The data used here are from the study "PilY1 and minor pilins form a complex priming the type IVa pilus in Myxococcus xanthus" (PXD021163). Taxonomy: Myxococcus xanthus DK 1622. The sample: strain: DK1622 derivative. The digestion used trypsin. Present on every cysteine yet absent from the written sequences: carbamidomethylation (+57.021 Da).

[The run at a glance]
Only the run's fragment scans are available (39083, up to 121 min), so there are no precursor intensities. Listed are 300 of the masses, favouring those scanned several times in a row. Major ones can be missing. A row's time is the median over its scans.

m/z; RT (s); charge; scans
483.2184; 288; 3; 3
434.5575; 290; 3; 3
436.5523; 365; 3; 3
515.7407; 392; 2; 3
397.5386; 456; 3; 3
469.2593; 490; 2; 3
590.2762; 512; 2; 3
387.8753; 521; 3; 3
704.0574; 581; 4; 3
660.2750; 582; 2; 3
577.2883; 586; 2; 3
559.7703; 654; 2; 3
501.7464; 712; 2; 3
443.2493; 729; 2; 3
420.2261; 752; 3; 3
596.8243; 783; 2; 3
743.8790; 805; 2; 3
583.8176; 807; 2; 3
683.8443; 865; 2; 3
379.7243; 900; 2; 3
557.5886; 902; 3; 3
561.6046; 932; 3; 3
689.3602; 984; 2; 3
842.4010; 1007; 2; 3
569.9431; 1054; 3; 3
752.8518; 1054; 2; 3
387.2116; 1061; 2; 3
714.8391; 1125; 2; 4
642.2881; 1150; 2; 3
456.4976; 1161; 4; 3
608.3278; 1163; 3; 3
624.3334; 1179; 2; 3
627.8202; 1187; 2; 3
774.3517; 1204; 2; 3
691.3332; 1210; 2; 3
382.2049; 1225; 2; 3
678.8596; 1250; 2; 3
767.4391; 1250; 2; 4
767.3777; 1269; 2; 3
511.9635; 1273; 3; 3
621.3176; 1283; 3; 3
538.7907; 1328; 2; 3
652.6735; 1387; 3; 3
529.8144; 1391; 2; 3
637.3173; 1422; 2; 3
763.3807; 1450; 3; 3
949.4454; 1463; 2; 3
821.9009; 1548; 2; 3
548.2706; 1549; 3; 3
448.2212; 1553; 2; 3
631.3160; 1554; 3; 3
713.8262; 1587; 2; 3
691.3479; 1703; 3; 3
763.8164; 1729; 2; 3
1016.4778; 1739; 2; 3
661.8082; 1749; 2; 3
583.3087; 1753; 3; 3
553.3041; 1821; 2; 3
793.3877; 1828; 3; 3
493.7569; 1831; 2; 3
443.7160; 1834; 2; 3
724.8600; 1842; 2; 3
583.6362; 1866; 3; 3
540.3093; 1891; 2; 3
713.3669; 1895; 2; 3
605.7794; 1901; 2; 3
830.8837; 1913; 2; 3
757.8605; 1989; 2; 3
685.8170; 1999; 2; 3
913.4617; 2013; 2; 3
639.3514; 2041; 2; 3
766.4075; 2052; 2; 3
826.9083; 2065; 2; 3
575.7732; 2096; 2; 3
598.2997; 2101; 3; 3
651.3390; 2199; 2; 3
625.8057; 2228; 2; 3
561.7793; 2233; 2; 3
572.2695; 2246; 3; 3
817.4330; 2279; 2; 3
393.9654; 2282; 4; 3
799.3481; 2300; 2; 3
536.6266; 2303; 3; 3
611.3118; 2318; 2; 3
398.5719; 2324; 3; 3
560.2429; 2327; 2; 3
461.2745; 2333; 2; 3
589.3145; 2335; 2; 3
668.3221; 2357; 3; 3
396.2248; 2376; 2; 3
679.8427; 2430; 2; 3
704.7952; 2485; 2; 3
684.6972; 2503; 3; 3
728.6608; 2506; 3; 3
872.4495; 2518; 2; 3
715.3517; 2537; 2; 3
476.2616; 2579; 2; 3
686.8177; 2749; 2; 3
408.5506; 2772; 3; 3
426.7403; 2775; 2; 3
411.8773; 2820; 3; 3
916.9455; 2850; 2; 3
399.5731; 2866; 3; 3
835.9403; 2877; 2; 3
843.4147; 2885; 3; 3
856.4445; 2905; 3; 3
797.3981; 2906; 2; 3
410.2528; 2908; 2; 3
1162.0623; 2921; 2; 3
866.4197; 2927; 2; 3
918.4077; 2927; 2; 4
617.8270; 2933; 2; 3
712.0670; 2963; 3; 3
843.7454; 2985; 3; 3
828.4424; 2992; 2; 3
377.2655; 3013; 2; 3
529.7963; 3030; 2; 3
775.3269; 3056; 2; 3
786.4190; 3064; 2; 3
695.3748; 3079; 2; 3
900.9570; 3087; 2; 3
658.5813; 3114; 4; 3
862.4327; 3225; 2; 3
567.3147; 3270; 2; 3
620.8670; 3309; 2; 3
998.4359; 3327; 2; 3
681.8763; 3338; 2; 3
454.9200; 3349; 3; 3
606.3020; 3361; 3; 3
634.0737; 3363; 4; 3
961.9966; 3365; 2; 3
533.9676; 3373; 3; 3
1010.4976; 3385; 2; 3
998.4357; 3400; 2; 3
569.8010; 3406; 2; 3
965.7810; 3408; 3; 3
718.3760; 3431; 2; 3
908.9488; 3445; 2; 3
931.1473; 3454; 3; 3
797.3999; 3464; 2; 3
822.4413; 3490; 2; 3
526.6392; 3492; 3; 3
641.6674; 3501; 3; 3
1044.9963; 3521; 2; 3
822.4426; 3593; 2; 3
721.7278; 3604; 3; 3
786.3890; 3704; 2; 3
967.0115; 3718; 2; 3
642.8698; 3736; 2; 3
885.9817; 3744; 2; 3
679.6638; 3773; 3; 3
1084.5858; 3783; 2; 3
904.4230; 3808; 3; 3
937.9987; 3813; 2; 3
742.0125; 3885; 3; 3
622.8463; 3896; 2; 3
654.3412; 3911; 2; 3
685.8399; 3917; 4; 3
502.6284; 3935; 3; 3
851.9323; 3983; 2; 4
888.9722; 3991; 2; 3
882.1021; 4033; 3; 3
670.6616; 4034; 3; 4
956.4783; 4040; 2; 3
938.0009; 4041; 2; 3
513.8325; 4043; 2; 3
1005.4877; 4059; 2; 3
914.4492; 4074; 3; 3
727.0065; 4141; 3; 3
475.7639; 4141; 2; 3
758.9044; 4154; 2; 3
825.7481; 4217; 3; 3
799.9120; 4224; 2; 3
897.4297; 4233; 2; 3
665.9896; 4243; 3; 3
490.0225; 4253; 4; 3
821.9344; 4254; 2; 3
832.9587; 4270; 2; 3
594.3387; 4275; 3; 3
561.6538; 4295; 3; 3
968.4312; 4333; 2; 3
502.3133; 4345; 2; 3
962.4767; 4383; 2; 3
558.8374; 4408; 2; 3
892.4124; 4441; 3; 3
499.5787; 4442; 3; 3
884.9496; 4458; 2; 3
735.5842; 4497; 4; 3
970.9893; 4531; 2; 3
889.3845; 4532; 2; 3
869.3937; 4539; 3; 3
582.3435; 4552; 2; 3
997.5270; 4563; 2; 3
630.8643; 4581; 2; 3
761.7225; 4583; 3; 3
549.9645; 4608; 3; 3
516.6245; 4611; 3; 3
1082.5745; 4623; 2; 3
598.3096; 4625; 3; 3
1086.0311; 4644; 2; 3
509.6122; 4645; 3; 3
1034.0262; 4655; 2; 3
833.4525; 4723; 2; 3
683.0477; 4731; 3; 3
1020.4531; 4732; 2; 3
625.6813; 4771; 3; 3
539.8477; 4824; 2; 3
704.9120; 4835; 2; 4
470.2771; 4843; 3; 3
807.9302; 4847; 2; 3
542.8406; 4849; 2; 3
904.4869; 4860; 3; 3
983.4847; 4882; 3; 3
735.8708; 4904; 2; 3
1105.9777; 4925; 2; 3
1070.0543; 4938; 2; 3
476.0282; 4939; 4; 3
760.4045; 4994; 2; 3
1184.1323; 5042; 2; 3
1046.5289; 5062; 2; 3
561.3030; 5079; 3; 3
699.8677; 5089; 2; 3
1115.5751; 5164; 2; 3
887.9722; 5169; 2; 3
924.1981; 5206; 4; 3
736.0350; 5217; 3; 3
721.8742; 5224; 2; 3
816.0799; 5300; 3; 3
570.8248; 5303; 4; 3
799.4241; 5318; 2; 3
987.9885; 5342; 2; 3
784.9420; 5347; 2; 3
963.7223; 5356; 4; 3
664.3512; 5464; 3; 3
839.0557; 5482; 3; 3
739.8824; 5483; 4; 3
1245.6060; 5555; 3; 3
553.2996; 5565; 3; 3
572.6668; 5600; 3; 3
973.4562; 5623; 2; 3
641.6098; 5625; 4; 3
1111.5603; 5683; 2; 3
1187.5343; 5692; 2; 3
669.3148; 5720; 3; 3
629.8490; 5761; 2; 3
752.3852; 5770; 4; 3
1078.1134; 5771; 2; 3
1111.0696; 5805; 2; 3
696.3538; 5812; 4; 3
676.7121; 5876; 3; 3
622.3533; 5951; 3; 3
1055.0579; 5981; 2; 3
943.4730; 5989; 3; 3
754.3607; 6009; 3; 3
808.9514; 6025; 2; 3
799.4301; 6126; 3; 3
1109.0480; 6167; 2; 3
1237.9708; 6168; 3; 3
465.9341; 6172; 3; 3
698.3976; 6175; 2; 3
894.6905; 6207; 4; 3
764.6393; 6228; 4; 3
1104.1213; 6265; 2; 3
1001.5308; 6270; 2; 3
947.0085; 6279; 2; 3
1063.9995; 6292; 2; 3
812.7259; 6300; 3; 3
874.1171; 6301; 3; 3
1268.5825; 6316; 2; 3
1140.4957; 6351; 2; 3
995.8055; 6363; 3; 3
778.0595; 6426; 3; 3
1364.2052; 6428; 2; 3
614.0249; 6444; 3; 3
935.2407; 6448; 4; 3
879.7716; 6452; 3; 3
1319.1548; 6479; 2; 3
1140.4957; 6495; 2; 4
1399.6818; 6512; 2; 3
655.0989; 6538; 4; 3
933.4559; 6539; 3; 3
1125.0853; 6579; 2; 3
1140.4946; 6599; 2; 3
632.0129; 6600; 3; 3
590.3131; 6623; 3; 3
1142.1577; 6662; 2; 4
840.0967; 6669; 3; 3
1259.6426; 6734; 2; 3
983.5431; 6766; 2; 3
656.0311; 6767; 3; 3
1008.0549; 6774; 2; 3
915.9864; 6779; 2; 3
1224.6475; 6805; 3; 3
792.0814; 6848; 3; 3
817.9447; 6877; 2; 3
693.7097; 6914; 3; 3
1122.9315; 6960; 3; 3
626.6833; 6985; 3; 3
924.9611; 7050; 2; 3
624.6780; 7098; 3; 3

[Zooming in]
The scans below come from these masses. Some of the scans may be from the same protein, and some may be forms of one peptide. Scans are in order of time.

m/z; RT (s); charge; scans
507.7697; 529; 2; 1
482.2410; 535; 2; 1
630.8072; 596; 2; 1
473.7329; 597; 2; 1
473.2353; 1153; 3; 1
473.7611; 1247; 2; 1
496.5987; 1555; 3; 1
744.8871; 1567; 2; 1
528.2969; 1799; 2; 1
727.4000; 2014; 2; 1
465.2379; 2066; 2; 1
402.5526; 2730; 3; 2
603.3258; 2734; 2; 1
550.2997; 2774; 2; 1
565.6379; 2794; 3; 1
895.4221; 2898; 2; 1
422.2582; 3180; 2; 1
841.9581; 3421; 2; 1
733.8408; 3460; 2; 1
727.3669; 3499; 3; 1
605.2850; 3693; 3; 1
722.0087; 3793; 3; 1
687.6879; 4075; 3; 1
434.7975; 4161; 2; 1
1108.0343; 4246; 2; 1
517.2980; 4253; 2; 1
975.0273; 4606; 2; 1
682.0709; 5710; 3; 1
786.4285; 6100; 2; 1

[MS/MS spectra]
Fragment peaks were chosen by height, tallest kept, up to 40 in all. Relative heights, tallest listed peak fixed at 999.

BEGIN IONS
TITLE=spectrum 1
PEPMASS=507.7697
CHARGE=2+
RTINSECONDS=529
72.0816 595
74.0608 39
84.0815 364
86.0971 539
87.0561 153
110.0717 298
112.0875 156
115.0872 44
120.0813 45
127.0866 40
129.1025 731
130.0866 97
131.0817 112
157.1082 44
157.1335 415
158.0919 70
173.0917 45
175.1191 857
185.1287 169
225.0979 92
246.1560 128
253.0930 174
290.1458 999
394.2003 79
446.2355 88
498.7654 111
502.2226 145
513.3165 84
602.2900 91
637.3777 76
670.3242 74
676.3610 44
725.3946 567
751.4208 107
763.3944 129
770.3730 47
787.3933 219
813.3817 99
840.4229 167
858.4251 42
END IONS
Match: ALTARPDDR (almost certain, 98%)
From: Serine/threonine protein kinase (MXAN_7208, Q1CWA2)
What each peak is: 74.0608 is T immonium; 86.0971 is L/I immonium; 112.0875 is R-NH3 immonium; 157.1082 is y1-H2O+; 157.1335 is a2+; 158.0919 is y1-NH3+; 173.0917 is internal TA; 175.1191 is y1+; 185.1287 is b2+; 290.1458 is y2+; 498.7654 is precursor-H2O++; 502.2226 is y4+; 513.3165 is b5+; 725.3946 is b7+; 813.3817 is y7-NH3+; 840.4229 is b8+
Probable co-eluting peptide: RPLVGNNVSHANNK (3+, m/z 507.28): 446.2355 is y4+; 637.3777 is b6+; 670.3242 is y6+; 751.4208 is b7+

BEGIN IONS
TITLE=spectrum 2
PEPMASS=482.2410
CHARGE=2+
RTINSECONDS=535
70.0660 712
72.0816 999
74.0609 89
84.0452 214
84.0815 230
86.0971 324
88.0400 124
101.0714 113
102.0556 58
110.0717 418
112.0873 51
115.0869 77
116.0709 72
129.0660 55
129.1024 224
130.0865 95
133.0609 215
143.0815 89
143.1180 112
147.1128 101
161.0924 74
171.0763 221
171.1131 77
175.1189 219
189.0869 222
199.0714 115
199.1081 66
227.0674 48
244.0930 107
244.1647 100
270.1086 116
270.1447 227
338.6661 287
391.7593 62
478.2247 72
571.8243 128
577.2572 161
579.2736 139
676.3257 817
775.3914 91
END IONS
Match: STVPTESSR (almost certain, 99%)
From: Serine/threonine protein kinase (MXAN_7208, Q1CWA2)
What each peak is: 70.0660 is P immonium; 72.0816 is V immonium; 74.0609 is T immonium; 84.0452 is E-H2O immonium; 102.0556 is E immonium; 112.0873 is R-NH3 immonium; 161.0924 is a2+; 171.0763 is b2-H2O+; 171.1131 is internal PT-CO; 175.1189 is y1+; 189.0869 is b2+; 199.1081 is internal PT; 270.1447 is b3-H2O+; 338.6661 is y6++; 478.2247 is y4+; 579.2736 is y5+; 676.3257 is y6+; 775.3914 is y7+

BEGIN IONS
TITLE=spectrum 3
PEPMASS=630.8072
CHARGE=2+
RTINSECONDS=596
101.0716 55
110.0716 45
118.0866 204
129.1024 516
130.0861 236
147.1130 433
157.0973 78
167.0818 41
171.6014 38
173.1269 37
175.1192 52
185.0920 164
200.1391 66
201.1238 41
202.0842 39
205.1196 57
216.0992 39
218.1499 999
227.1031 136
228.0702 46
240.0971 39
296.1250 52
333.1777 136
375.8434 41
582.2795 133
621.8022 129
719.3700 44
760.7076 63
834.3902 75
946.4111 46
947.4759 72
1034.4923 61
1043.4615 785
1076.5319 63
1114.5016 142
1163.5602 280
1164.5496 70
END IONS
Match: PSELDRTEDAK (almost certain, 99%)
From: tRNA pseudouridine synthase D (truD, Q1D5D5)
What each peak is: 129.1024 is y1-H2O+; 130.0861 is y1-NH3+; 147.1130 is y1+; 157.0973 is a2+; 167.0818 is b2-H2O+; 185.0920 is b2+; 200.1391 is y2-H2O+; 201.1238 is y2-NH3+; 218.1499 is y2+; 296.1250 is b3-H2O+; 333.1777 is y3+; 582.2795 is y10++; 621.8022 is precursor-H2O++; 719.3700 is y6+; 834.3902 is y7+; 947.4759 is y8+; 1043.4615 is b9+; 1076.5319 is y9+; 1114.5016 is b10+; 1163.5602 is y10+

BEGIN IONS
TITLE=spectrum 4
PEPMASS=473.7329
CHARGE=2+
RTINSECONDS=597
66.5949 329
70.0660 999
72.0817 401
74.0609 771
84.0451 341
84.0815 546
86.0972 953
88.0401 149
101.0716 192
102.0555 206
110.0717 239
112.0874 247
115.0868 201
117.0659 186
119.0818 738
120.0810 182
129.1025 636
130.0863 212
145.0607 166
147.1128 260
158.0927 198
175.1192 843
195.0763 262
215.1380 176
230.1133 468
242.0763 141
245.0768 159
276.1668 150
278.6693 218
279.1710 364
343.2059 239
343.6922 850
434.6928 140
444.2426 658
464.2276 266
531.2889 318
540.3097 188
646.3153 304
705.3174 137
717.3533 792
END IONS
Match: TQADELNR (almost certain, 99%)
From: tRNA pseudouridine synthase D (truD, Q1D5D5)
What each peak is: 74.0609 is a1+; 84.0451 is E-H2O immonium; 86.0972 is L/I immonium; 88.0401 is D immonium; 101.0716 is Q immonium; 102.0555 is E immonium; 112.0874 is R-NH3 immonium; 158.0927 is y1-NH3+; 175.1192 is y1+; 230.1133 is b2+; 531.2889 is y4+; 646.3153 is y5+; 717.3533 is y6+

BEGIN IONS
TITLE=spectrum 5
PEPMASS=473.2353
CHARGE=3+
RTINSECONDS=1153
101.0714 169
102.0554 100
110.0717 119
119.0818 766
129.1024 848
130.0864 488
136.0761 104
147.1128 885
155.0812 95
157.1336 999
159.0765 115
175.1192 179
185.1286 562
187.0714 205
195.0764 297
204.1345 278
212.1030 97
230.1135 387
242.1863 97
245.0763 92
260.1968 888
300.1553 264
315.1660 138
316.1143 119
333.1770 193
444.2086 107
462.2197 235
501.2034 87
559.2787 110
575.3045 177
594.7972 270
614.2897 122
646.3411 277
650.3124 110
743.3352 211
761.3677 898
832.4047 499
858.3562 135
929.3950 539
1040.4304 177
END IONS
Match: TQADELNRDDIK (highly likely, 90%)
From: tRNA pseudouridine synthase D (truD, Q1D5D5)
What each peak is: 101.0714 is Q immonium; 102.0554 is E immonium; 129.1024 is y1-H2O+; 130.0864 is y1-NH3+; 147.1128 is y1+; 212.1030 is b2-H2O+; 230.1135 is b2+; 242.1863 is y2-H2O+; 260.1968 is y2+; 315.1660 is y5-NH3++; 316.1143 is internal ADE; 501.2034 is internal NRDD; 559.2787 is y9++; 594.7972 is y10++; 650.3124 is y11-NH3++

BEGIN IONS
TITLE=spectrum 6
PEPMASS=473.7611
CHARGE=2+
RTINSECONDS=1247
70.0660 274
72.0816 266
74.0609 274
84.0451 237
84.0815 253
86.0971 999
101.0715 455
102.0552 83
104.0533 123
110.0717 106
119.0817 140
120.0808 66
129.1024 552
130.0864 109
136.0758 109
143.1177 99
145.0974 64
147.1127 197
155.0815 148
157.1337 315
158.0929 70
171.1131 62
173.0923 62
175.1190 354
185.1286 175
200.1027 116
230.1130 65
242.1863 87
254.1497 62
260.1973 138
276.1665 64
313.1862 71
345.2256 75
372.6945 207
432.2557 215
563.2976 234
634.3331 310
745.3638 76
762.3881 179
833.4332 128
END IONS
Match: LAQAMGVTR (almost certain, 99%)
From: YcaO-like fatty acid binding domain protein (MXAN_2397, Q1D9Q6)
What each peak is: 72.0816 is V immonium; 74.0609 is T immonium; 84.0451 is Q-NH3 immonium; 86.0971 is L/I immonium; 101.0715 is Q immonium; 104.0533 is M immonium; 157.1337 is a2+; 158.0929 is y1-NH3+; 175.1190 is y1+; 185.1286 is b2+; 200.1027 is internal AQ; 276.1665 is y2+; 313.1862 is b3+; 372.6945 is y7-H2O++; 432.2557 is y4+; 563.2976 is y5+; 634.3331 is y6+; 745.3638 is y7-NH3+; 762.3881 is y7+; 833.4332 is y8+

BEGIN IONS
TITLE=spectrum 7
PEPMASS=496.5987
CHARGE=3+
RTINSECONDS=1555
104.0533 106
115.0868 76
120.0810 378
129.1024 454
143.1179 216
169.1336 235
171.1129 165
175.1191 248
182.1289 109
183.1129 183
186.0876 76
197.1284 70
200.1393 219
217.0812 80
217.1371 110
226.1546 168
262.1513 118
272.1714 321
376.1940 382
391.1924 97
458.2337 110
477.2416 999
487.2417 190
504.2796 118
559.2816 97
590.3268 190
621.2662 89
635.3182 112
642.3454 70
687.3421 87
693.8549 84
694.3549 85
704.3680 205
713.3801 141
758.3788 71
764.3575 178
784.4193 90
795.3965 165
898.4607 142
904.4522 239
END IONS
Match: TDKPLSAANITSNR (almost certain, 99%)
From: tRNA pseudouridine synthase D (truD, Q1D5D5)
What each peak is: 175.1191 is y1+; 217.0812 is b2+; 376.1940 is y3+; 458.2337 is y9-H2O++; 477.2416 is y4+; 590.3268 is y5+; 642.3454 is b6+; 687.3421 is y6-NH3+; 704.3680 is y6+; 713.3801 is b7+; 758.3788 is y7-NH3+; 784.4193 is b8+; 898.4607 is b9+

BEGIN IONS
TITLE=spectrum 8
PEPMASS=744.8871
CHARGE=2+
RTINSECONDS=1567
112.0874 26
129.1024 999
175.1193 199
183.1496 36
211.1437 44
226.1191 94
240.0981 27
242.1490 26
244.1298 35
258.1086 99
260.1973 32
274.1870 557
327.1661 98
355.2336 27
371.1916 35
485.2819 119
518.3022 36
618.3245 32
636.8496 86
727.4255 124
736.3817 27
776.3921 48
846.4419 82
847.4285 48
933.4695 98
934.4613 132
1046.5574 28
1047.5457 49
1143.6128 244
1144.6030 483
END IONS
Match: TDKPLSAANITSN[Deamidated]R (more likely than not, 80%); TDKPLSAAN[Deamidated]ITSNR (less likely, 15%)
Localization is not certain.
From: tRNA pseudouridine synthase D (truD, Q1D5D5)
What each peak is under the best match: 112.0874 is R-NH3 immonium; 175.1193 is y1+; 327.1661 is b3-H2O+; 636.8496 is y12++; 736.3817 is precursor-NH3++; 776.3921 is y7+; 847.4285 is y8+; 934.4613 is y9+; 1047.5457 is y10+; 1144.6030 is y11+

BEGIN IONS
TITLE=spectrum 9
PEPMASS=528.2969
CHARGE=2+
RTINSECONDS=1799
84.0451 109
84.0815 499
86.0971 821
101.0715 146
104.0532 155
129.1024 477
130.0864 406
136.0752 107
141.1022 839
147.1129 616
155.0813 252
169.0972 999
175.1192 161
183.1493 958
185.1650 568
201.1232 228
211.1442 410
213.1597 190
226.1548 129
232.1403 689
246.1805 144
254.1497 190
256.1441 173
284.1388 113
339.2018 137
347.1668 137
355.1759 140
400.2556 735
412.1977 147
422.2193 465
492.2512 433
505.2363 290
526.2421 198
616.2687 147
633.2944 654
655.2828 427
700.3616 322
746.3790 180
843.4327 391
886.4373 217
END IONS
Match: VLPIQSAN[Deamidated]GR (almost certain, 99%)
From: Serine/threonine protein kinase (MXAN_7208, Q1CWA2)
What each peak is: 84.0451 is Q-NH3 immonium; 86.0971 is L/I immonium; 101.0715 is Q immonium; 175.1192 is y1+; 185.1650 is a2+; 213.1597 is b2+; 232.1403 is y2+; 339.2018 is internal PIQ; 347.1668 is y3+; 422.2193 is y8++; 505.2363 is y5+; 616.2687 is y6-NH3+; 633.2944 is y6+; 746.3790 is y7+; 843.4327 is y8+

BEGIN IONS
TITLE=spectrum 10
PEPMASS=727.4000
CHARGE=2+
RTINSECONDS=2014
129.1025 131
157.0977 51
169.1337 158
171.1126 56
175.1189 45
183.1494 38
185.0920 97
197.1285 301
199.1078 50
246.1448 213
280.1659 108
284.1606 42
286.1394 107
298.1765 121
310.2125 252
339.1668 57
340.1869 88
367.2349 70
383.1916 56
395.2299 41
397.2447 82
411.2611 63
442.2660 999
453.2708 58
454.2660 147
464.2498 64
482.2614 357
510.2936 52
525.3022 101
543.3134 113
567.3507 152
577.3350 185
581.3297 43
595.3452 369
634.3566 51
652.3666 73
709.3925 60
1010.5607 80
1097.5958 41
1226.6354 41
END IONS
Match: KVESPAGAPVELTR (highly likely, 90%)
From: DNA-binding response regulator PhoP3 (phoP3, Q1CYI6)
What each peak is: 175.1189 is y1+; 340.1869 is b3-NH3+; 1010.5607 is y10+; 1097.5958 is y11+; 1226.6354 is y12+

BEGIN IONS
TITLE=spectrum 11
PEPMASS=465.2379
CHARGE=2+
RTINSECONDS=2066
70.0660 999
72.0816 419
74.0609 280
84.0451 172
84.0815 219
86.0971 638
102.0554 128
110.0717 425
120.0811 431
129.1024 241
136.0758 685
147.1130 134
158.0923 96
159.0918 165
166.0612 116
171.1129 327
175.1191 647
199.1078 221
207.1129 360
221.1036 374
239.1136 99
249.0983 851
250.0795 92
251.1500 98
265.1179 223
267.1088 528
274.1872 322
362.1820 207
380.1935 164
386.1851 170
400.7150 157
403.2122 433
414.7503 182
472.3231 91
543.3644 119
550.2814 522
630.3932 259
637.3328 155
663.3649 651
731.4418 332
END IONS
Match: EHLFPMR (almost certain, 99%)
From: tRNA pseudouridine synthase D (truD, Q1D5D5)
What each peak is: 70.0660 is P immonium; 84.0451 is E-H2O immonium; 86.0971 is L/I immonium; 102.0554 is a1+; 110.0717 is H immonium; 120.0811 is F immonium; 158.0923 is y1-NH3+; 175.1191 is y1+; 239.1136 is a2+; 249.0983 is b2-H2O+; 251.1500 is internal HL; 267.1088 is b2+; 362.1820 is b3-H2O+; 380.1935 is b3+; 386.1851 is y3-NH3+; 400.7150 is y6++; 403.2122 is y3+; 550.2814 is y4+; 663.3649 is y5+

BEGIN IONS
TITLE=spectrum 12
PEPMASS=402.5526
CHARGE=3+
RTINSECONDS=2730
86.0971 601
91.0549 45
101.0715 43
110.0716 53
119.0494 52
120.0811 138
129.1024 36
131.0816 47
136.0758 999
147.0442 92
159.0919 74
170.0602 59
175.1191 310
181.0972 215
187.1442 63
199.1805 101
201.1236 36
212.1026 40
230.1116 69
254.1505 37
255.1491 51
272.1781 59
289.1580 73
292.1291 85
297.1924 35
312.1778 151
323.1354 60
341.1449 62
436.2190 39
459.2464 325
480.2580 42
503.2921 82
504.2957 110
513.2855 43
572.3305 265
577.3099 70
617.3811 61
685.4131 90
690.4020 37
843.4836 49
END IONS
Match: YQAGTLLFHR (almost certain, 99%)
From: tRNA pseudouridine synthase D (truD, Q1D5D5)
What each peak is: 86.0971 is L/I immonium; 101.0715 is Q immonium; 110.0716 is H immonium; 120.0811 is F immonium; 136.0758 is Y immonium; 175.1191 is y1+; 212.1026 is internal AGT-H2O; 230.1116 is internal AGT; 292.1291 is b2+; 312.1778 is y2+; 459.2464 is y3+; 513.2855 is y9-NH3++; 572.3305 is y4+; 685.4131 is y5+; 843.4836 is y7+

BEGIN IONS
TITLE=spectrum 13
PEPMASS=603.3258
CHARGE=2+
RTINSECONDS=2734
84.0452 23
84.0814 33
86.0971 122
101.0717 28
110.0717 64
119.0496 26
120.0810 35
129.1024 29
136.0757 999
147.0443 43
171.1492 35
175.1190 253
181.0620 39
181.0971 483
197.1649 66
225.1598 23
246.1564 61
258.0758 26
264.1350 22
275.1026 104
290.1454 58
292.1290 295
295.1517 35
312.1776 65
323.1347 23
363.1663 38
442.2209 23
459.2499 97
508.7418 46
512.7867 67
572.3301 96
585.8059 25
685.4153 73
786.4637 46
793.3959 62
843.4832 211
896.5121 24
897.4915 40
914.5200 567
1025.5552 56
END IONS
The same neutral mass as scan 12, in a different charge state and at about the same time. Shared peaks include scan 12's b2+, y1+, y2+, y3+, y4+, y5+ and y7+.
Match: YQAGTLLFHR (almost certain, 99%)
From: tRNA pseudouridine synthase D (truD, Q1D5D5)
What each peak is: 84.0452 is Q-NH3 immonium; 86.0971 is L/I immonium; 101.0717 is Q immonium; 110.0717 is H immonium; 120.0810 is F immonium; 136.0757 is Y immonium; 175.1190 is y1+; 264.1350 is a2+; 275.1026 is b2-NH3+; 292.1290 is b2+; 295.1517 is y2-NH3+; 312.1776 is y2+; 363.1663 is b3+; 442.2209 is y3-NH3+; 459.2499 is y3+; 512.7867 is y9-H2O++; 572.3301 is y4+; 685.4153 is y5+; 786.4637 is y6+; 843.4832 is y7+; 896.5121 is y8-H2O+; 897.4915 is y8-NH3+; 914.5200 is y8+; 1025.5552 is y9-NH3+

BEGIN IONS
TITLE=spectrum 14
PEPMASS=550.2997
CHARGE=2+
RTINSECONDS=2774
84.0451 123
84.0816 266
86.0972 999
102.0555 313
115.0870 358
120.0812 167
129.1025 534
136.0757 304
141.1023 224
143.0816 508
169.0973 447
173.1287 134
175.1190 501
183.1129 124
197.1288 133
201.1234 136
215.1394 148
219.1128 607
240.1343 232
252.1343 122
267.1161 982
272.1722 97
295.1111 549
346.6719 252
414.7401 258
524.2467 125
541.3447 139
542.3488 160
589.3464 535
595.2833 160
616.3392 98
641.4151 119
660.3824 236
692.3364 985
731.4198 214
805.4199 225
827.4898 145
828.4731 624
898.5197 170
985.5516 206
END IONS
Match: AAEPAAPLGFR (almost certain, 99%)
From: tRNA pseudouridine synthase D (truD, Q1D5D5)
What each peak is: 84.0451 is E-H2O immonium; 86.0972 is L/I immonium; 102.0555 is E immonium; 115.0870 is a2+; 120.0812 is F immonium; 143.0816 is b2+; 175.1190 is y1+; 240.1343 is internal PAA; 414.7401 is y8++; 589.3464 is y5+; 660.3824 is y6+; 731.4198 is y7+; 828.4731 is y8+

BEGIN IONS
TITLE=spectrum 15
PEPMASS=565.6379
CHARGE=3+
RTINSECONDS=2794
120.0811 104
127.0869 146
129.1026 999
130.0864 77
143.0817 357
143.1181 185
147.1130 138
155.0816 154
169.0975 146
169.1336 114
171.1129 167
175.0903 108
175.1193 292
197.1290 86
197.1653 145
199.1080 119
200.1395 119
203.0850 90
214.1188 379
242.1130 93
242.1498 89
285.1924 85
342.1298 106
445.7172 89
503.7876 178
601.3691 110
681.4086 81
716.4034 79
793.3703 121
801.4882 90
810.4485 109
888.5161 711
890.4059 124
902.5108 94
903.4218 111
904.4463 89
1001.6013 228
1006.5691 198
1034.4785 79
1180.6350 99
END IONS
Match: AAAVAMSSPVEGLHVQK (highly likely, 90%)
From: YcaO-like fatty acid binding domain protein (MXAN_2397, Q1D9Q6)
What each peak is: 129.1026 is y1-H2O+; 130.0864 is y1-NH3+; 143.0817 is b2+; 147.1130 is y1+; 214.1188 is b3+; 242.1498 is internal AAV; 503.7876 is y9++; 681.4086 is y6+; 810.4485 is y7+; 1006.5691 is y9+; 1180.6350 is y11+
Probable co-eluting peptide: KISTVAELIR (2+, m/z 565.35): 175.1193 is y1+; 601.3691 is y5+; 801.4882 is y7+; 888.5161 is y8+; 1001.6013 is y9+

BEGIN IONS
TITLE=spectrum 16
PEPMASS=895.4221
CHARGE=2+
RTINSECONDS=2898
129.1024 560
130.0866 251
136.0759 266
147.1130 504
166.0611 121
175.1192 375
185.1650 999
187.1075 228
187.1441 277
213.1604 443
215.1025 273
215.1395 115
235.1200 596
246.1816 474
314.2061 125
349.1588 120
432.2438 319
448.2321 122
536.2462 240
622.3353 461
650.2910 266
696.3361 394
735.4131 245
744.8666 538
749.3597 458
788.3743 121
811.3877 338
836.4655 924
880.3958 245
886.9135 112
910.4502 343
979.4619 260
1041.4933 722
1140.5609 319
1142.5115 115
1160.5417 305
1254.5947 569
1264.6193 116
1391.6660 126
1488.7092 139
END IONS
Match: DVSPHNVMVSYEGEVK (almost certain, 99%)
From: Serine/threonine protein kinase (MXAN_7208, Q1CWA2)
What each peak is: 129.1024 is y1-H2O+; 130.0866 is y1-NH3+; 136.0759 is Y immonium; 147.1130 is y1+; 187.1075 is a2+; 215.1025 is b2+; 235.1200 is internal PH; 246.1816 is y2+; 432.2438 is y4+; 448.2321 is internal PHNV; 536.2462 is b5+; 650.2910 is b6+; 696.3361 is y12++; 744.8666 is y13++; 749.3597 is b7+; 788.3743 is y14++; 811.3877 is y7+; 880.3958 is b8+; 886.9135 is precursor-NH3++; 910.4502 is y8+; 979.4619 is b9+; 1041.4933 is y9+; 1140.5609 is y10+; 1254.5947 is y11+; 1391.6660 is y12+; 1488.7092 is y13+

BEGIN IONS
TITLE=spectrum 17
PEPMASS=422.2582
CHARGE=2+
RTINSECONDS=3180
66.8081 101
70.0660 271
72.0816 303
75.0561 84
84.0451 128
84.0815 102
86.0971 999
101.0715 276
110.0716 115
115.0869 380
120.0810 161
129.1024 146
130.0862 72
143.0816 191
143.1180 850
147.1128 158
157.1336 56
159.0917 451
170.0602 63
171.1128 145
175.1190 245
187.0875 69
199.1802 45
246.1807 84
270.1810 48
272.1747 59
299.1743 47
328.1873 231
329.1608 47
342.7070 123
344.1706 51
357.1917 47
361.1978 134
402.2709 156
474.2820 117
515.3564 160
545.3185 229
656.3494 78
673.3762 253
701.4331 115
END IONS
Match: AAWLGVVK (almost certain, 99%)
From: Serine/threonine protein kinase (MXAN_7208, Q1CWA2)
What each peak is: 72.0816 is V immonium; 84.0815 is K-NH3 immonium; 86.0971 is L/I immonium; 115.0869 is a2+; 129.1024 is y1-H2O+; 130.0862 is y1-NH3+; 143.0816 is b2+; 143.1180 is internal LG-CO; 147.1128 is y1+; 159.0917 is W immonium; 171.1128 is internal LG; 246.1807 is y2+; 270.1810 is internal LGV; 329.1608 is b3+; 342.7070 is y6-NH3++; 357.1917 is internal WLG; 402.2709 is y4+; 515.3564 is y5+; 701.4331 is y6+

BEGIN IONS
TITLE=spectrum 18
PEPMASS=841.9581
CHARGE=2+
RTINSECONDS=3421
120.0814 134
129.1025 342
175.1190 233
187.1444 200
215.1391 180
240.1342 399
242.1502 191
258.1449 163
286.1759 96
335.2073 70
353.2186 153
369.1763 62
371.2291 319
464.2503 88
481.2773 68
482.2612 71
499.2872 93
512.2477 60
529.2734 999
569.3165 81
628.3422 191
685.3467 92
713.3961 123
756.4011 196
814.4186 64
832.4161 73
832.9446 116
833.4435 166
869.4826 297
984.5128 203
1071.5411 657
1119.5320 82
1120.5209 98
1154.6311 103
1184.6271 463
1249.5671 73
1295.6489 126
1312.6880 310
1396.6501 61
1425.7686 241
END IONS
Match: EKLQLSDLQVPGAER (almost certain, 99%)
From: tRNA pseudouridine synthase D (truD, Q1D5D5)
What each peak is: 175.1190 is y1+; 240.1342 is b2-H2O+; 242.1502 is internal LQ; 258.1449 is b2+; 353.2186 is b3-H2O+; 371.2291 is b3+; 481.2773 is b4-H2O+; 482.2612 is b4-NH3+; 499.2872 is b4+; 512.2477 is y5-NH3+; 529.2734 is y5+; 569.3165 is b10-NH3++; 628.3422 is y6+; 756.4011 is y7+; 832.9446 is precursor-H2O++; 833.4435 is precursor-NH3++; 869.4826 is y8+; 984.5128 is y9+; 1071.5411 is y10+; 1154.6311 is b10+; 1184.6271 is y11+; 1295.6489 is y12-NH3+; 1312.6880 is y12+; 1425.7686 is y13+

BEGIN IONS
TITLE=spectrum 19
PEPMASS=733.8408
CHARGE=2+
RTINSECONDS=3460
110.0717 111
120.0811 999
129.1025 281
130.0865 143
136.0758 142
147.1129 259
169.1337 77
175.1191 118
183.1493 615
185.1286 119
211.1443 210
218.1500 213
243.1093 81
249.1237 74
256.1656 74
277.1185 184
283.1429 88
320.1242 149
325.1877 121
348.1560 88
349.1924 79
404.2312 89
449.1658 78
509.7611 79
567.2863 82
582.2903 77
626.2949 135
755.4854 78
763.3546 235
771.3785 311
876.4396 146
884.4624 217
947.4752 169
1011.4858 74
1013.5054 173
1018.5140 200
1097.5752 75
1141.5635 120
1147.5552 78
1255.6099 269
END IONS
Match: GDFEAALHNYMAK (almost certain, 99%)
From: tRNA pseudouridine synthase D (truD, Q1D5D5)
What each peak is: 110.0717 is H immonium; 120.0811 is F immonium; 129.1025 is y1-H2O+; 130.0865 is y1-NH3+; 136.0758 is Y immonium; 147.1129 is y1+; 185.1286 is internal AL; 218.1500 is y2+; 249.1237 is internal FE-CO; 256.1656 is internal AAL; 277.1185 is internal FE; 320.1242 is b3+; 348.1560 is internal FEA; 349.1924 is y3+; 449.1658 is b4+; 509.7611 is y9++; 626.2949 is y5+; 763.3546 is y6+; 876.4396 is y7+; 947.4752 is y8+; 1018.5140 is y9+; 1147.5552 is y10+

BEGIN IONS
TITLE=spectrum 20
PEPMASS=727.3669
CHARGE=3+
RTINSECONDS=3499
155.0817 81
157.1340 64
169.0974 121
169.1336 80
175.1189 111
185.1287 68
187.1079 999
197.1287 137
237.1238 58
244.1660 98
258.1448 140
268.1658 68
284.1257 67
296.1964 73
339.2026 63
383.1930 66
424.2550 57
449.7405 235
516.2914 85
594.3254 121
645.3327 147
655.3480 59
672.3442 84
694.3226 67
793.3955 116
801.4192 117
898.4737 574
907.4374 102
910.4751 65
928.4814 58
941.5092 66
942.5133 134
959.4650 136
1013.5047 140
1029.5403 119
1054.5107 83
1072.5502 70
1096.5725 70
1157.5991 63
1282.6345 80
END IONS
Match: GHASVQGGVGGFLDPGVEVQNR (highly likely, 90%)
From: Serine/threonine protein kinase (MXAN_7208, Q1CWA2)
What each peak is: 175.1189 is y1+; 258.1448 is internal ASV; 383.1930 is internal LDPG; 449.7405 is y8++; 516.2914 is y4+; 645.3327 is y5+; 694.3226 is b8+; 793.3955 is b9+; 801.4192 is y7+; 898.4737 is y8+; 907.4374 is b11+; 1013.5047 is y9+; 1054.5107 is b12+; 1282.6345 is b14+

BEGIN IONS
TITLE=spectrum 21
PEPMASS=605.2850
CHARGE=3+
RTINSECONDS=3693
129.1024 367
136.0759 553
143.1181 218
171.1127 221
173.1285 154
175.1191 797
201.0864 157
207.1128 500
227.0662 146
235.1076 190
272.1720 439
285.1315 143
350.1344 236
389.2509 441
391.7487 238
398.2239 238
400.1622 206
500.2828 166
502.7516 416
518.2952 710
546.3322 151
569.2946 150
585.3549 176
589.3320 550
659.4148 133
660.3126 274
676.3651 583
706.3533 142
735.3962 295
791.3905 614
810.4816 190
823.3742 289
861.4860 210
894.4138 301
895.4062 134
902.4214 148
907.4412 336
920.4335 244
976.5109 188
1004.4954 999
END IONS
Match: LFHFDYAEDSAETIR (almost certain, 99%)
From: tRNA pseudouridine synthase D (truD, Q1D5D5)
What each peak is: 136.0759 is Y immonium; 175.1191 is y1+; 201.0864 is internal AE; 207.1128 is internal YA-CO; 235.1076 is internal YA; 350.1344 is internal DYA; 389.2509 is y3+; 398.2239 is b3+; 400.1622 is internal HFD; 500.2828 is y4-H2O+; 518.2952 is y4+; 589.3320 is y5+; 660.3126 is b5+; 676.3651 is y6+; 791.3905 is y7+; 823.3742 is b6+; 894.4138 is b7+; 902.4214 is y8-H2O+; 920.4335 is y8+
Probable co-eluting peptide: KGKPAQSLPGDWNIFR (3+, m/z 605.33): 735.3962 is y5+; 810.4816 is b8+; 907.4412 is y7+; 1004.4954 is y8+

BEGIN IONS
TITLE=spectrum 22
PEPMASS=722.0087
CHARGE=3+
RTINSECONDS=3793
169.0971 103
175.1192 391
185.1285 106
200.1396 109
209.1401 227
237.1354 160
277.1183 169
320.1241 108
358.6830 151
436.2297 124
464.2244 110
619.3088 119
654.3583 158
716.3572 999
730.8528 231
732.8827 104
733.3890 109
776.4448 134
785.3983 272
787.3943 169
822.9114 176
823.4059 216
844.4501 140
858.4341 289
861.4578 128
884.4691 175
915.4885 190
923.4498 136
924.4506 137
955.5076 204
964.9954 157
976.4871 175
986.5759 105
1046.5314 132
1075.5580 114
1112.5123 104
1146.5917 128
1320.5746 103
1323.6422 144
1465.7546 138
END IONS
Relative to scan 19, the neutral mass is about 697.34 Da heavier. Shared peaks include scan 19's b3+. Shifted by that mass, divided by the ion's charge: scan 19's y1+ to 844.4501 (y7+ here), y2+ to 915.4885 (y8+ here), y3+ to 1046.5314 (y9+ here), y5+ to 1323.6422 (y11+ here), y9++ to 858.4341 (y15++ here).
Match: GDFEAALHNYMAKPSELDR (almost certain, 99%)
From: tRNA pseudouridine synthase D (truD, Q1D5D5)
What each peak is: 175.1192 is y1+; 185.1285 is internal AL; 200.1396 is internal AK; 277.1183 is internal FE; 320.1241 is b3+; 358.6830 is y6++; 436.2297 is internal ALHN; 619.3088 is y5+; 716.3572 is y6+; 730.8528 is y12++; 787.3943 is y13++; 822.9114 is y14++; 823.4059 is y14++ isotope; 844.4501 is y7+; 858.4341 is y15++; 915.4885 is y8+; 1046.5314 is y9+; 1320.5746 is b12+; 1323.6422 is y11+

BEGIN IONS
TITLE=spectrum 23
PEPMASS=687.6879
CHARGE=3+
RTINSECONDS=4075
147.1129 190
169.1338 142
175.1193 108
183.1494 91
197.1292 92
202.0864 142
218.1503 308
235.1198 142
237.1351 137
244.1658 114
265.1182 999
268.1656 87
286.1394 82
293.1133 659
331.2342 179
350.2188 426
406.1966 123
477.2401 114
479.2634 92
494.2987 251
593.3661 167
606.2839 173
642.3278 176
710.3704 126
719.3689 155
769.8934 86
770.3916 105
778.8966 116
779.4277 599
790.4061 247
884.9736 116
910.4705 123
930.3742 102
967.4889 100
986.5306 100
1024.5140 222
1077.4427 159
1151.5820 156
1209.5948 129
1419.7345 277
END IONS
Match: YELVHPLGQGGMGEVYLAK (almost certain, 99%)
From: Serine/threonine protein kinase (MXAN_7208, Q1CWA2)
What each peak is: 147.1129 is y1+; 218.1503 is y2+; 235.1198 is internal HP; 237.1351 is internal VH; 265.1182 is a2+; 268.1656 is internal PLG; 286.1394 is internal GEV; 293.1133 is b2+; 331.2342 is y3+; 350.2188 is internal LVH; 406.1966 is b3+; 479.2634 is internal ELVH; 494.2987 is y4+; 593.3661 is y5+; 642.3278 is b5+; 710.3704 is y14++; 769.8934 is y15-H2O++; 770.3916 is y15-NH3++; 778.8966 is y15++; 779.4277 is y7+; 884.9736 is y17++; 910.4705 is y8+; 967.4889 is y9+; 1024.5140 is y10+; 1151.5820 is b11+; 1209.5948 is y12+; 1419.7345 is y14+
Probable co-eluting peptide: FCEQHDLFPVALESTGGR (3+, m/z 688.33): 175.1193 is y1+; 477.2401 is y5+; 606.2839 is y6+; 719.3689 is y7+; 790.4061 is y8+; 930.3742 is b7+; 986.5306 is y10+; 1077.4427 is b8+

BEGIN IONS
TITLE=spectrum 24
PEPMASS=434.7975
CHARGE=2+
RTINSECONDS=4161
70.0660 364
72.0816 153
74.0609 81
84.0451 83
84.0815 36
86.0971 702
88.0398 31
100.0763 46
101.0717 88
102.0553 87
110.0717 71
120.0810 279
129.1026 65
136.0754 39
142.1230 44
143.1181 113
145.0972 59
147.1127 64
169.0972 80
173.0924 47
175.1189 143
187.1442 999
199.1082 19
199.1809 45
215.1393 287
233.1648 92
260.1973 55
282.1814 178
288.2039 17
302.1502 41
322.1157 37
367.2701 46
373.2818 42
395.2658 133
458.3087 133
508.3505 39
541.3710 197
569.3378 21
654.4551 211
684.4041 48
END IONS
Match: TILPALLK (almost certain, 99%)
From: Serine/threonine protein kinase (MXAN_7208, Q1CWA2)
What each peak is: 70.0660 is P immonium; 74.0609 is a1+; 84.0815 is K-NH3 immonium; 86.0971 is L/I immonium; 129.1026 is y1-H2O+; 147.1127 is y1+; 169.0972 is internal PA; 187.1442 is a2+; 215.1393 is b2+; 260.1973 is y2+; 282.1814 is internal LPA; 373.2818 is y3+; 395.2658 is internal ILPA; 541.3710 is y5+; 654.4551 is y6+

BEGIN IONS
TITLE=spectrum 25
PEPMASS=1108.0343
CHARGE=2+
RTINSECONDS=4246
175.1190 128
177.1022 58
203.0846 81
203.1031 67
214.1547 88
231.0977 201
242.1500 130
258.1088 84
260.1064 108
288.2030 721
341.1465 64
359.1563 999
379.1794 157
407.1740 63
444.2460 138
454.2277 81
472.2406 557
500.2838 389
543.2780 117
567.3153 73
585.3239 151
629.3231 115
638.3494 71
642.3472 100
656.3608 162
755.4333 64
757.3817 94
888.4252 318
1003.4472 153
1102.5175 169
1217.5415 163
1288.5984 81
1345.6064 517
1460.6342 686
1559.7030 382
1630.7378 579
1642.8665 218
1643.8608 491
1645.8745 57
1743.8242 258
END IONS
Match: TEQIIAVDGADVDMQEPDLR (almost certain, 99%)
From: tRNA pseudouridine synthase D (truD, Q1D5D5)
What each peak is: 175.1190 is y1+; 203.1031 is a2+; 214.1547 is internal QI-CO; 231.0977 is b2+; 242.1500 is internal QI; 258.1088 is internal EQ; 260.1064 is internal MQ; 288.2030 is y2+; 341.1465 is b3-H2O+; 359.1563 is b3+; 444.2460 is a4+; 454.2277 is b4-H2O+; 472.2406 is b4+; 500.2838 is y4+; 567.3153 is b5-H2O+; 585.3239 is b5+; 629.3231 is y5+; 638.3494 is b6-H2O+; 656.3608 is b6+; 755.4333 is b7+; 757.3817 is y6+; 888.4252 is y7+; 1003.4472 is y8+; 1102.5175 is y9+; 1217.5415 is y10+; 1345.6064 is y12+; 1460.6342 is y13+; 1559.7030 is y14+; 1630.7378 is y15+; 1743.8242 is y16+

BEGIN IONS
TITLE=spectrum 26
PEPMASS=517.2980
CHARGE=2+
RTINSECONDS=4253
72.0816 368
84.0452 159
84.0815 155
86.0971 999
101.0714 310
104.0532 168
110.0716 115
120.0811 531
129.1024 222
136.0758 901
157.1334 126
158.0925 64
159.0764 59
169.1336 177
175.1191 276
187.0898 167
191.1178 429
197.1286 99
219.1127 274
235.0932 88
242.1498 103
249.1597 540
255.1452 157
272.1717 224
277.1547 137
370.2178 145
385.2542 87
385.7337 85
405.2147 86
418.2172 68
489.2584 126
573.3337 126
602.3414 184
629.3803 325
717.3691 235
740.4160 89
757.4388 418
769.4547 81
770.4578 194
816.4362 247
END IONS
Match: YLQLMLPR (almost certain, 99%)
From: tRNA pseudouridine synthase D (truD, Q1D5D5)
What each peak is: 84.0452 is Q-NH3 immonium; 86.0971 is L/I immonium; 101.0714 is Q immonium; 104.0532 is M immonium; 136.0758 is Y immonium; 158.0925 is y1-NH3+; 175.1191 is y1+; 242.1498 is internal LQ; 249.1597 is a2+; 255.1452 is y2-NH3+; 272.1717 is y2+; 277.1547 is b2+; 385.2542 is y3+; 405.2147 is b3+; 629.3803 is y5+; 740.4160 is y6-NH3+; 757.4388 is y6+
Probable co-eluting peptide: AFVDLAGWR (2+, m/z 517.78): 219.1127 is b2+; 418.2172 is y3+; 489.2584 is y4+; 602.3414 is y5+; 717.3691 is y6+; 816.4362 is y7+

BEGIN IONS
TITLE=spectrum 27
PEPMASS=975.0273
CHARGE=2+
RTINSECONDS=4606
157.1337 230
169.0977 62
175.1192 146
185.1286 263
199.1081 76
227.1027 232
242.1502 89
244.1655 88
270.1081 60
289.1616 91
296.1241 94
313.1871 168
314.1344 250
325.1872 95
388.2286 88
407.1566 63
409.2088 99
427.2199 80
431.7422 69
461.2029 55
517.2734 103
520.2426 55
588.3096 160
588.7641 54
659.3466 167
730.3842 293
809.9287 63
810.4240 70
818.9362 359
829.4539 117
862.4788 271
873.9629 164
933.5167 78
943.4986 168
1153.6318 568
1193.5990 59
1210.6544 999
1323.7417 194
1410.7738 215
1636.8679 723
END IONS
Match: ALQPESLGPLNVAAAEVNR (almost certain, 99%)
From: tRNA pseudouridine synthase D (truD, Q1D5D5)
What each peak is: 157.1337 is a2+; 175.1192 is y1+; 185.1286 is b2+; 199.1081 is internal PE-CO; 227.1027 is internal PE; 242.1502 is internal LQ; 289.1616 is y2+; 296.1241 is internal PES-H2O; 313.1871 is b3+; 314.1344 is internal PES; 325.1872 is internal PLN; 388.2286 is y3+; 427.2199 is internal PESL; 517.2734 is y4+; 588.3096 is y5+; 659.3466 is y6+; 730.3842 is y7+; 809.9287 is y16-H2O++; 810.4240 is y16-NH3++; 818.9362 is y16++; 829.4539 is y8+; 873.9629 is y17-H2O++; 943.4986 is y9+; 1153.6318 is y11+; 1210.6544 is y12+; 1323.7417 is y13+; 1410.7738 is y14+; 1636.8679 is y16+

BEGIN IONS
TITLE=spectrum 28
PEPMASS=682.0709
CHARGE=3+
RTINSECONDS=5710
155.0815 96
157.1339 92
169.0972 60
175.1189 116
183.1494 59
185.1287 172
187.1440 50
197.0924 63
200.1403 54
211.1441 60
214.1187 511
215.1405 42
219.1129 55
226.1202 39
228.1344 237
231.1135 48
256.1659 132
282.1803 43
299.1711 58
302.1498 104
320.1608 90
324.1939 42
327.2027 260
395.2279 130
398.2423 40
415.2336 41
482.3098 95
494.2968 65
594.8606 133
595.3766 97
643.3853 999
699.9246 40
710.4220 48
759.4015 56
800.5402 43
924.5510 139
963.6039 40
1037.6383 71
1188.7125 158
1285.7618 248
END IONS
Match: VNIAFTLPPGAYATLVIKR (almost certain, 99%)
From: tRNA pseudouridine synthase D (truD, Q1D5D5)
What each peak is: 155.0815 is internal PG; 157.1339 is internal IA-CO; 175.1189 is y1+; 183.1494 is internal LP-CO; 185.1287 is internal IA; 187.1440 is internal TL-CO; 197.0924 is b2-NH3+; 200.1403 is y3-NH3++; 211.1441 is internal LP; 214.1187 is b2+; 215.1405 is internal TL; 219.1129 is internal AF; 226.1202 is internal PGA; 228.1344 is internal NI; 299.1711 is internal NIA; 302.1498 is internal AFT-H2O; 320.1608 is internal AFT; 327.2027 is b3+; 398.2423 is b4+; 482.3098 is y8++; 594.8606 is y11++; 643.3853 is y12++; 699.9246 is y13++; 800.5402 is y7+; 963.6039 is y8+; 1188.7125 is y11+; 1285.7618 is y12+

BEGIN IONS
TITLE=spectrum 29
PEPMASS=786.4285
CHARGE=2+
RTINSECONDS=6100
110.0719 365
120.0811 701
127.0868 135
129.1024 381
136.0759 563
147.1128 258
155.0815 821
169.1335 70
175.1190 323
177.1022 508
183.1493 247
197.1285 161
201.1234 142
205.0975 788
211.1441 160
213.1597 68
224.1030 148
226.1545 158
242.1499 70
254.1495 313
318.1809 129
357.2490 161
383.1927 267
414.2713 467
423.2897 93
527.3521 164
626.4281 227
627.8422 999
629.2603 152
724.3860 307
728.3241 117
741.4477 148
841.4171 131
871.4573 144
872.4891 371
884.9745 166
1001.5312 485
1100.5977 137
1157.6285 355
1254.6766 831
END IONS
Match: GFLPGVEMDVLGPLK (almost certain, 99%)
From: Serine/threonine protein kinase (MXAN_7208, Q1CWA2)
What each peak is: 120.0811 is F immonium; 127.0868 is internal PG-CO; 129.1024 is y1-H2O+; 147.1128 is y1+; 155.0815 is internal PG; 177.1022 is a2+; 183.1493 is internal LP-CO; 205.0975 is b2+; 211.1441 is internal LP; 213.1597 is internal VL; 254.1495 is internal PGV; 318.1809 is b3+; 357.2490 is y3+; 383.1927 is internal PGVE; 414.2713 is y4+; 527.3521 is y5+; 626.4281 is y6+; 627.8422 is y12++; 629.2603 is internal PGVEMD; 741.4477 is y7+; 872.4891 is y8+; 1001.5312 is y9+; 1100.5977 is y10+; 1157.6285 is y11+; 1254.6766 is y12+

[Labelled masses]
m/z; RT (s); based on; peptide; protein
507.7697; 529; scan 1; ALTARPDDR; Serine/threonine protein kinase (Q1CWA2)
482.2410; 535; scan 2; STVPTESSR; Serine/threonine protein kinase (Q1CWA2)
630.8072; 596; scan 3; PSELDRTEDAK; truD
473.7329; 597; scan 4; TQADELNR; truD
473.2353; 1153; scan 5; TQADELNRDDIK; truD
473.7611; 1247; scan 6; LAQAMGVTR; YcaO-like fatty acid binding domain protein (Q1D9Q6)
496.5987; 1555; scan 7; TDKPLSAANITSNR; truD
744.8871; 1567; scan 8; TDKPLSAANITSN[Deamidated]R (site uncertain); truD
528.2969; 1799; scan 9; VLPIQSAN[Deamidated]GR; Serine/threonine protein kinase (Q1CWA2)
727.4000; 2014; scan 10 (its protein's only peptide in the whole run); KVESPAGAPVELTR; phoP3 (rests on one peptide)
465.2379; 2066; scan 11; EHLFPMR; truD
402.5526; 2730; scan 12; YQAGTLLFHR; truD
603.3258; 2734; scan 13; YQAGTLLFHR; truD
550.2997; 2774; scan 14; AAEPAAPLGFR; truD
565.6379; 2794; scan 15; AAAVAMSSPVEGLHVQK; YcaO-like fatty acid binding domain protein (Q1D9Q6)
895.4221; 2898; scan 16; DVSPHNVMVSYEGEVK; Serine/threonine protein kinase (Q1CWA2)
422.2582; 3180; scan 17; AAWLGVVK; Serine/threonine protein kinase (Q1CWA2)
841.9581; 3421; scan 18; EKLQLSDLQVPGAER; truD
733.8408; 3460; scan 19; GDFEAALHNYMAK; truD
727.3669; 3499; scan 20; GHASVQGGVGGFLDPGVEVQNR; Serine/threonine protein kinase (Q1CWA2)
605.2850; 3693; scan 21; LFHFDYAEDSAETIR; truD
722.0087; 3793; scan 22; GDFEAALHNYMAKPSELDR; truD
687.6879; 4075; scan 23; YELVHPLGQGGMGEVYLAK; Serine/threonine protein kinase (Q1CWA2)
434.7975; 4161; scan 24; TILPALLK; Serine/threonine protein kinase (Q1CWA2)
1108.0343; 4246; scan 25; TEQIIAVDGADVDMQEPDLR; truD
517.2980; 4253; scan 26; YLQLMLPR; truD
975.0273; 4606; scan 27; ALQPESLGPLNVAAAEVNR; truD
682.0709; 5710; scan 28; VNIAFTLPPGAYATLVIKR; truD
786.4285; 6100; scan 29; GFLPGVEMDVLGPLK; Serine/threonine protein kinase (Q1CWA2)

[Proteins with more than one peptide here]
- Scans 1, 2, 9, 16, 17, 20, 23, 24 and 29: 9 peptides of Serine/threonine protein kinase (MXAN_7208, Q1CWA2). These scans cover residues 2-10, 15-33, 48-55, 153-168, 267-275, 576-585, 596-610, 699-720 and 737-744 of its 781 residues.
- Scans 3, 4, 5, 7, 8, 11, 12, 13, 14, 18, 19, 21, 22, 25, 26, 27 and 28: 15 peptides of tRNA pseudouridine synthase D (truD, Q1D5D5). These scans cover residues 68-87, 94-107, 114-132, 161-184, 253-277, 317-331, 354-399 and 501-511 of its 544 residues.
- Scans 6 and 15: 2 peptides of YcaO-like fatty acid binding domain protein (MXAN_2397, Q1D9Q6). These scans cover residues 17-25 and 359-375 of its 387 residues.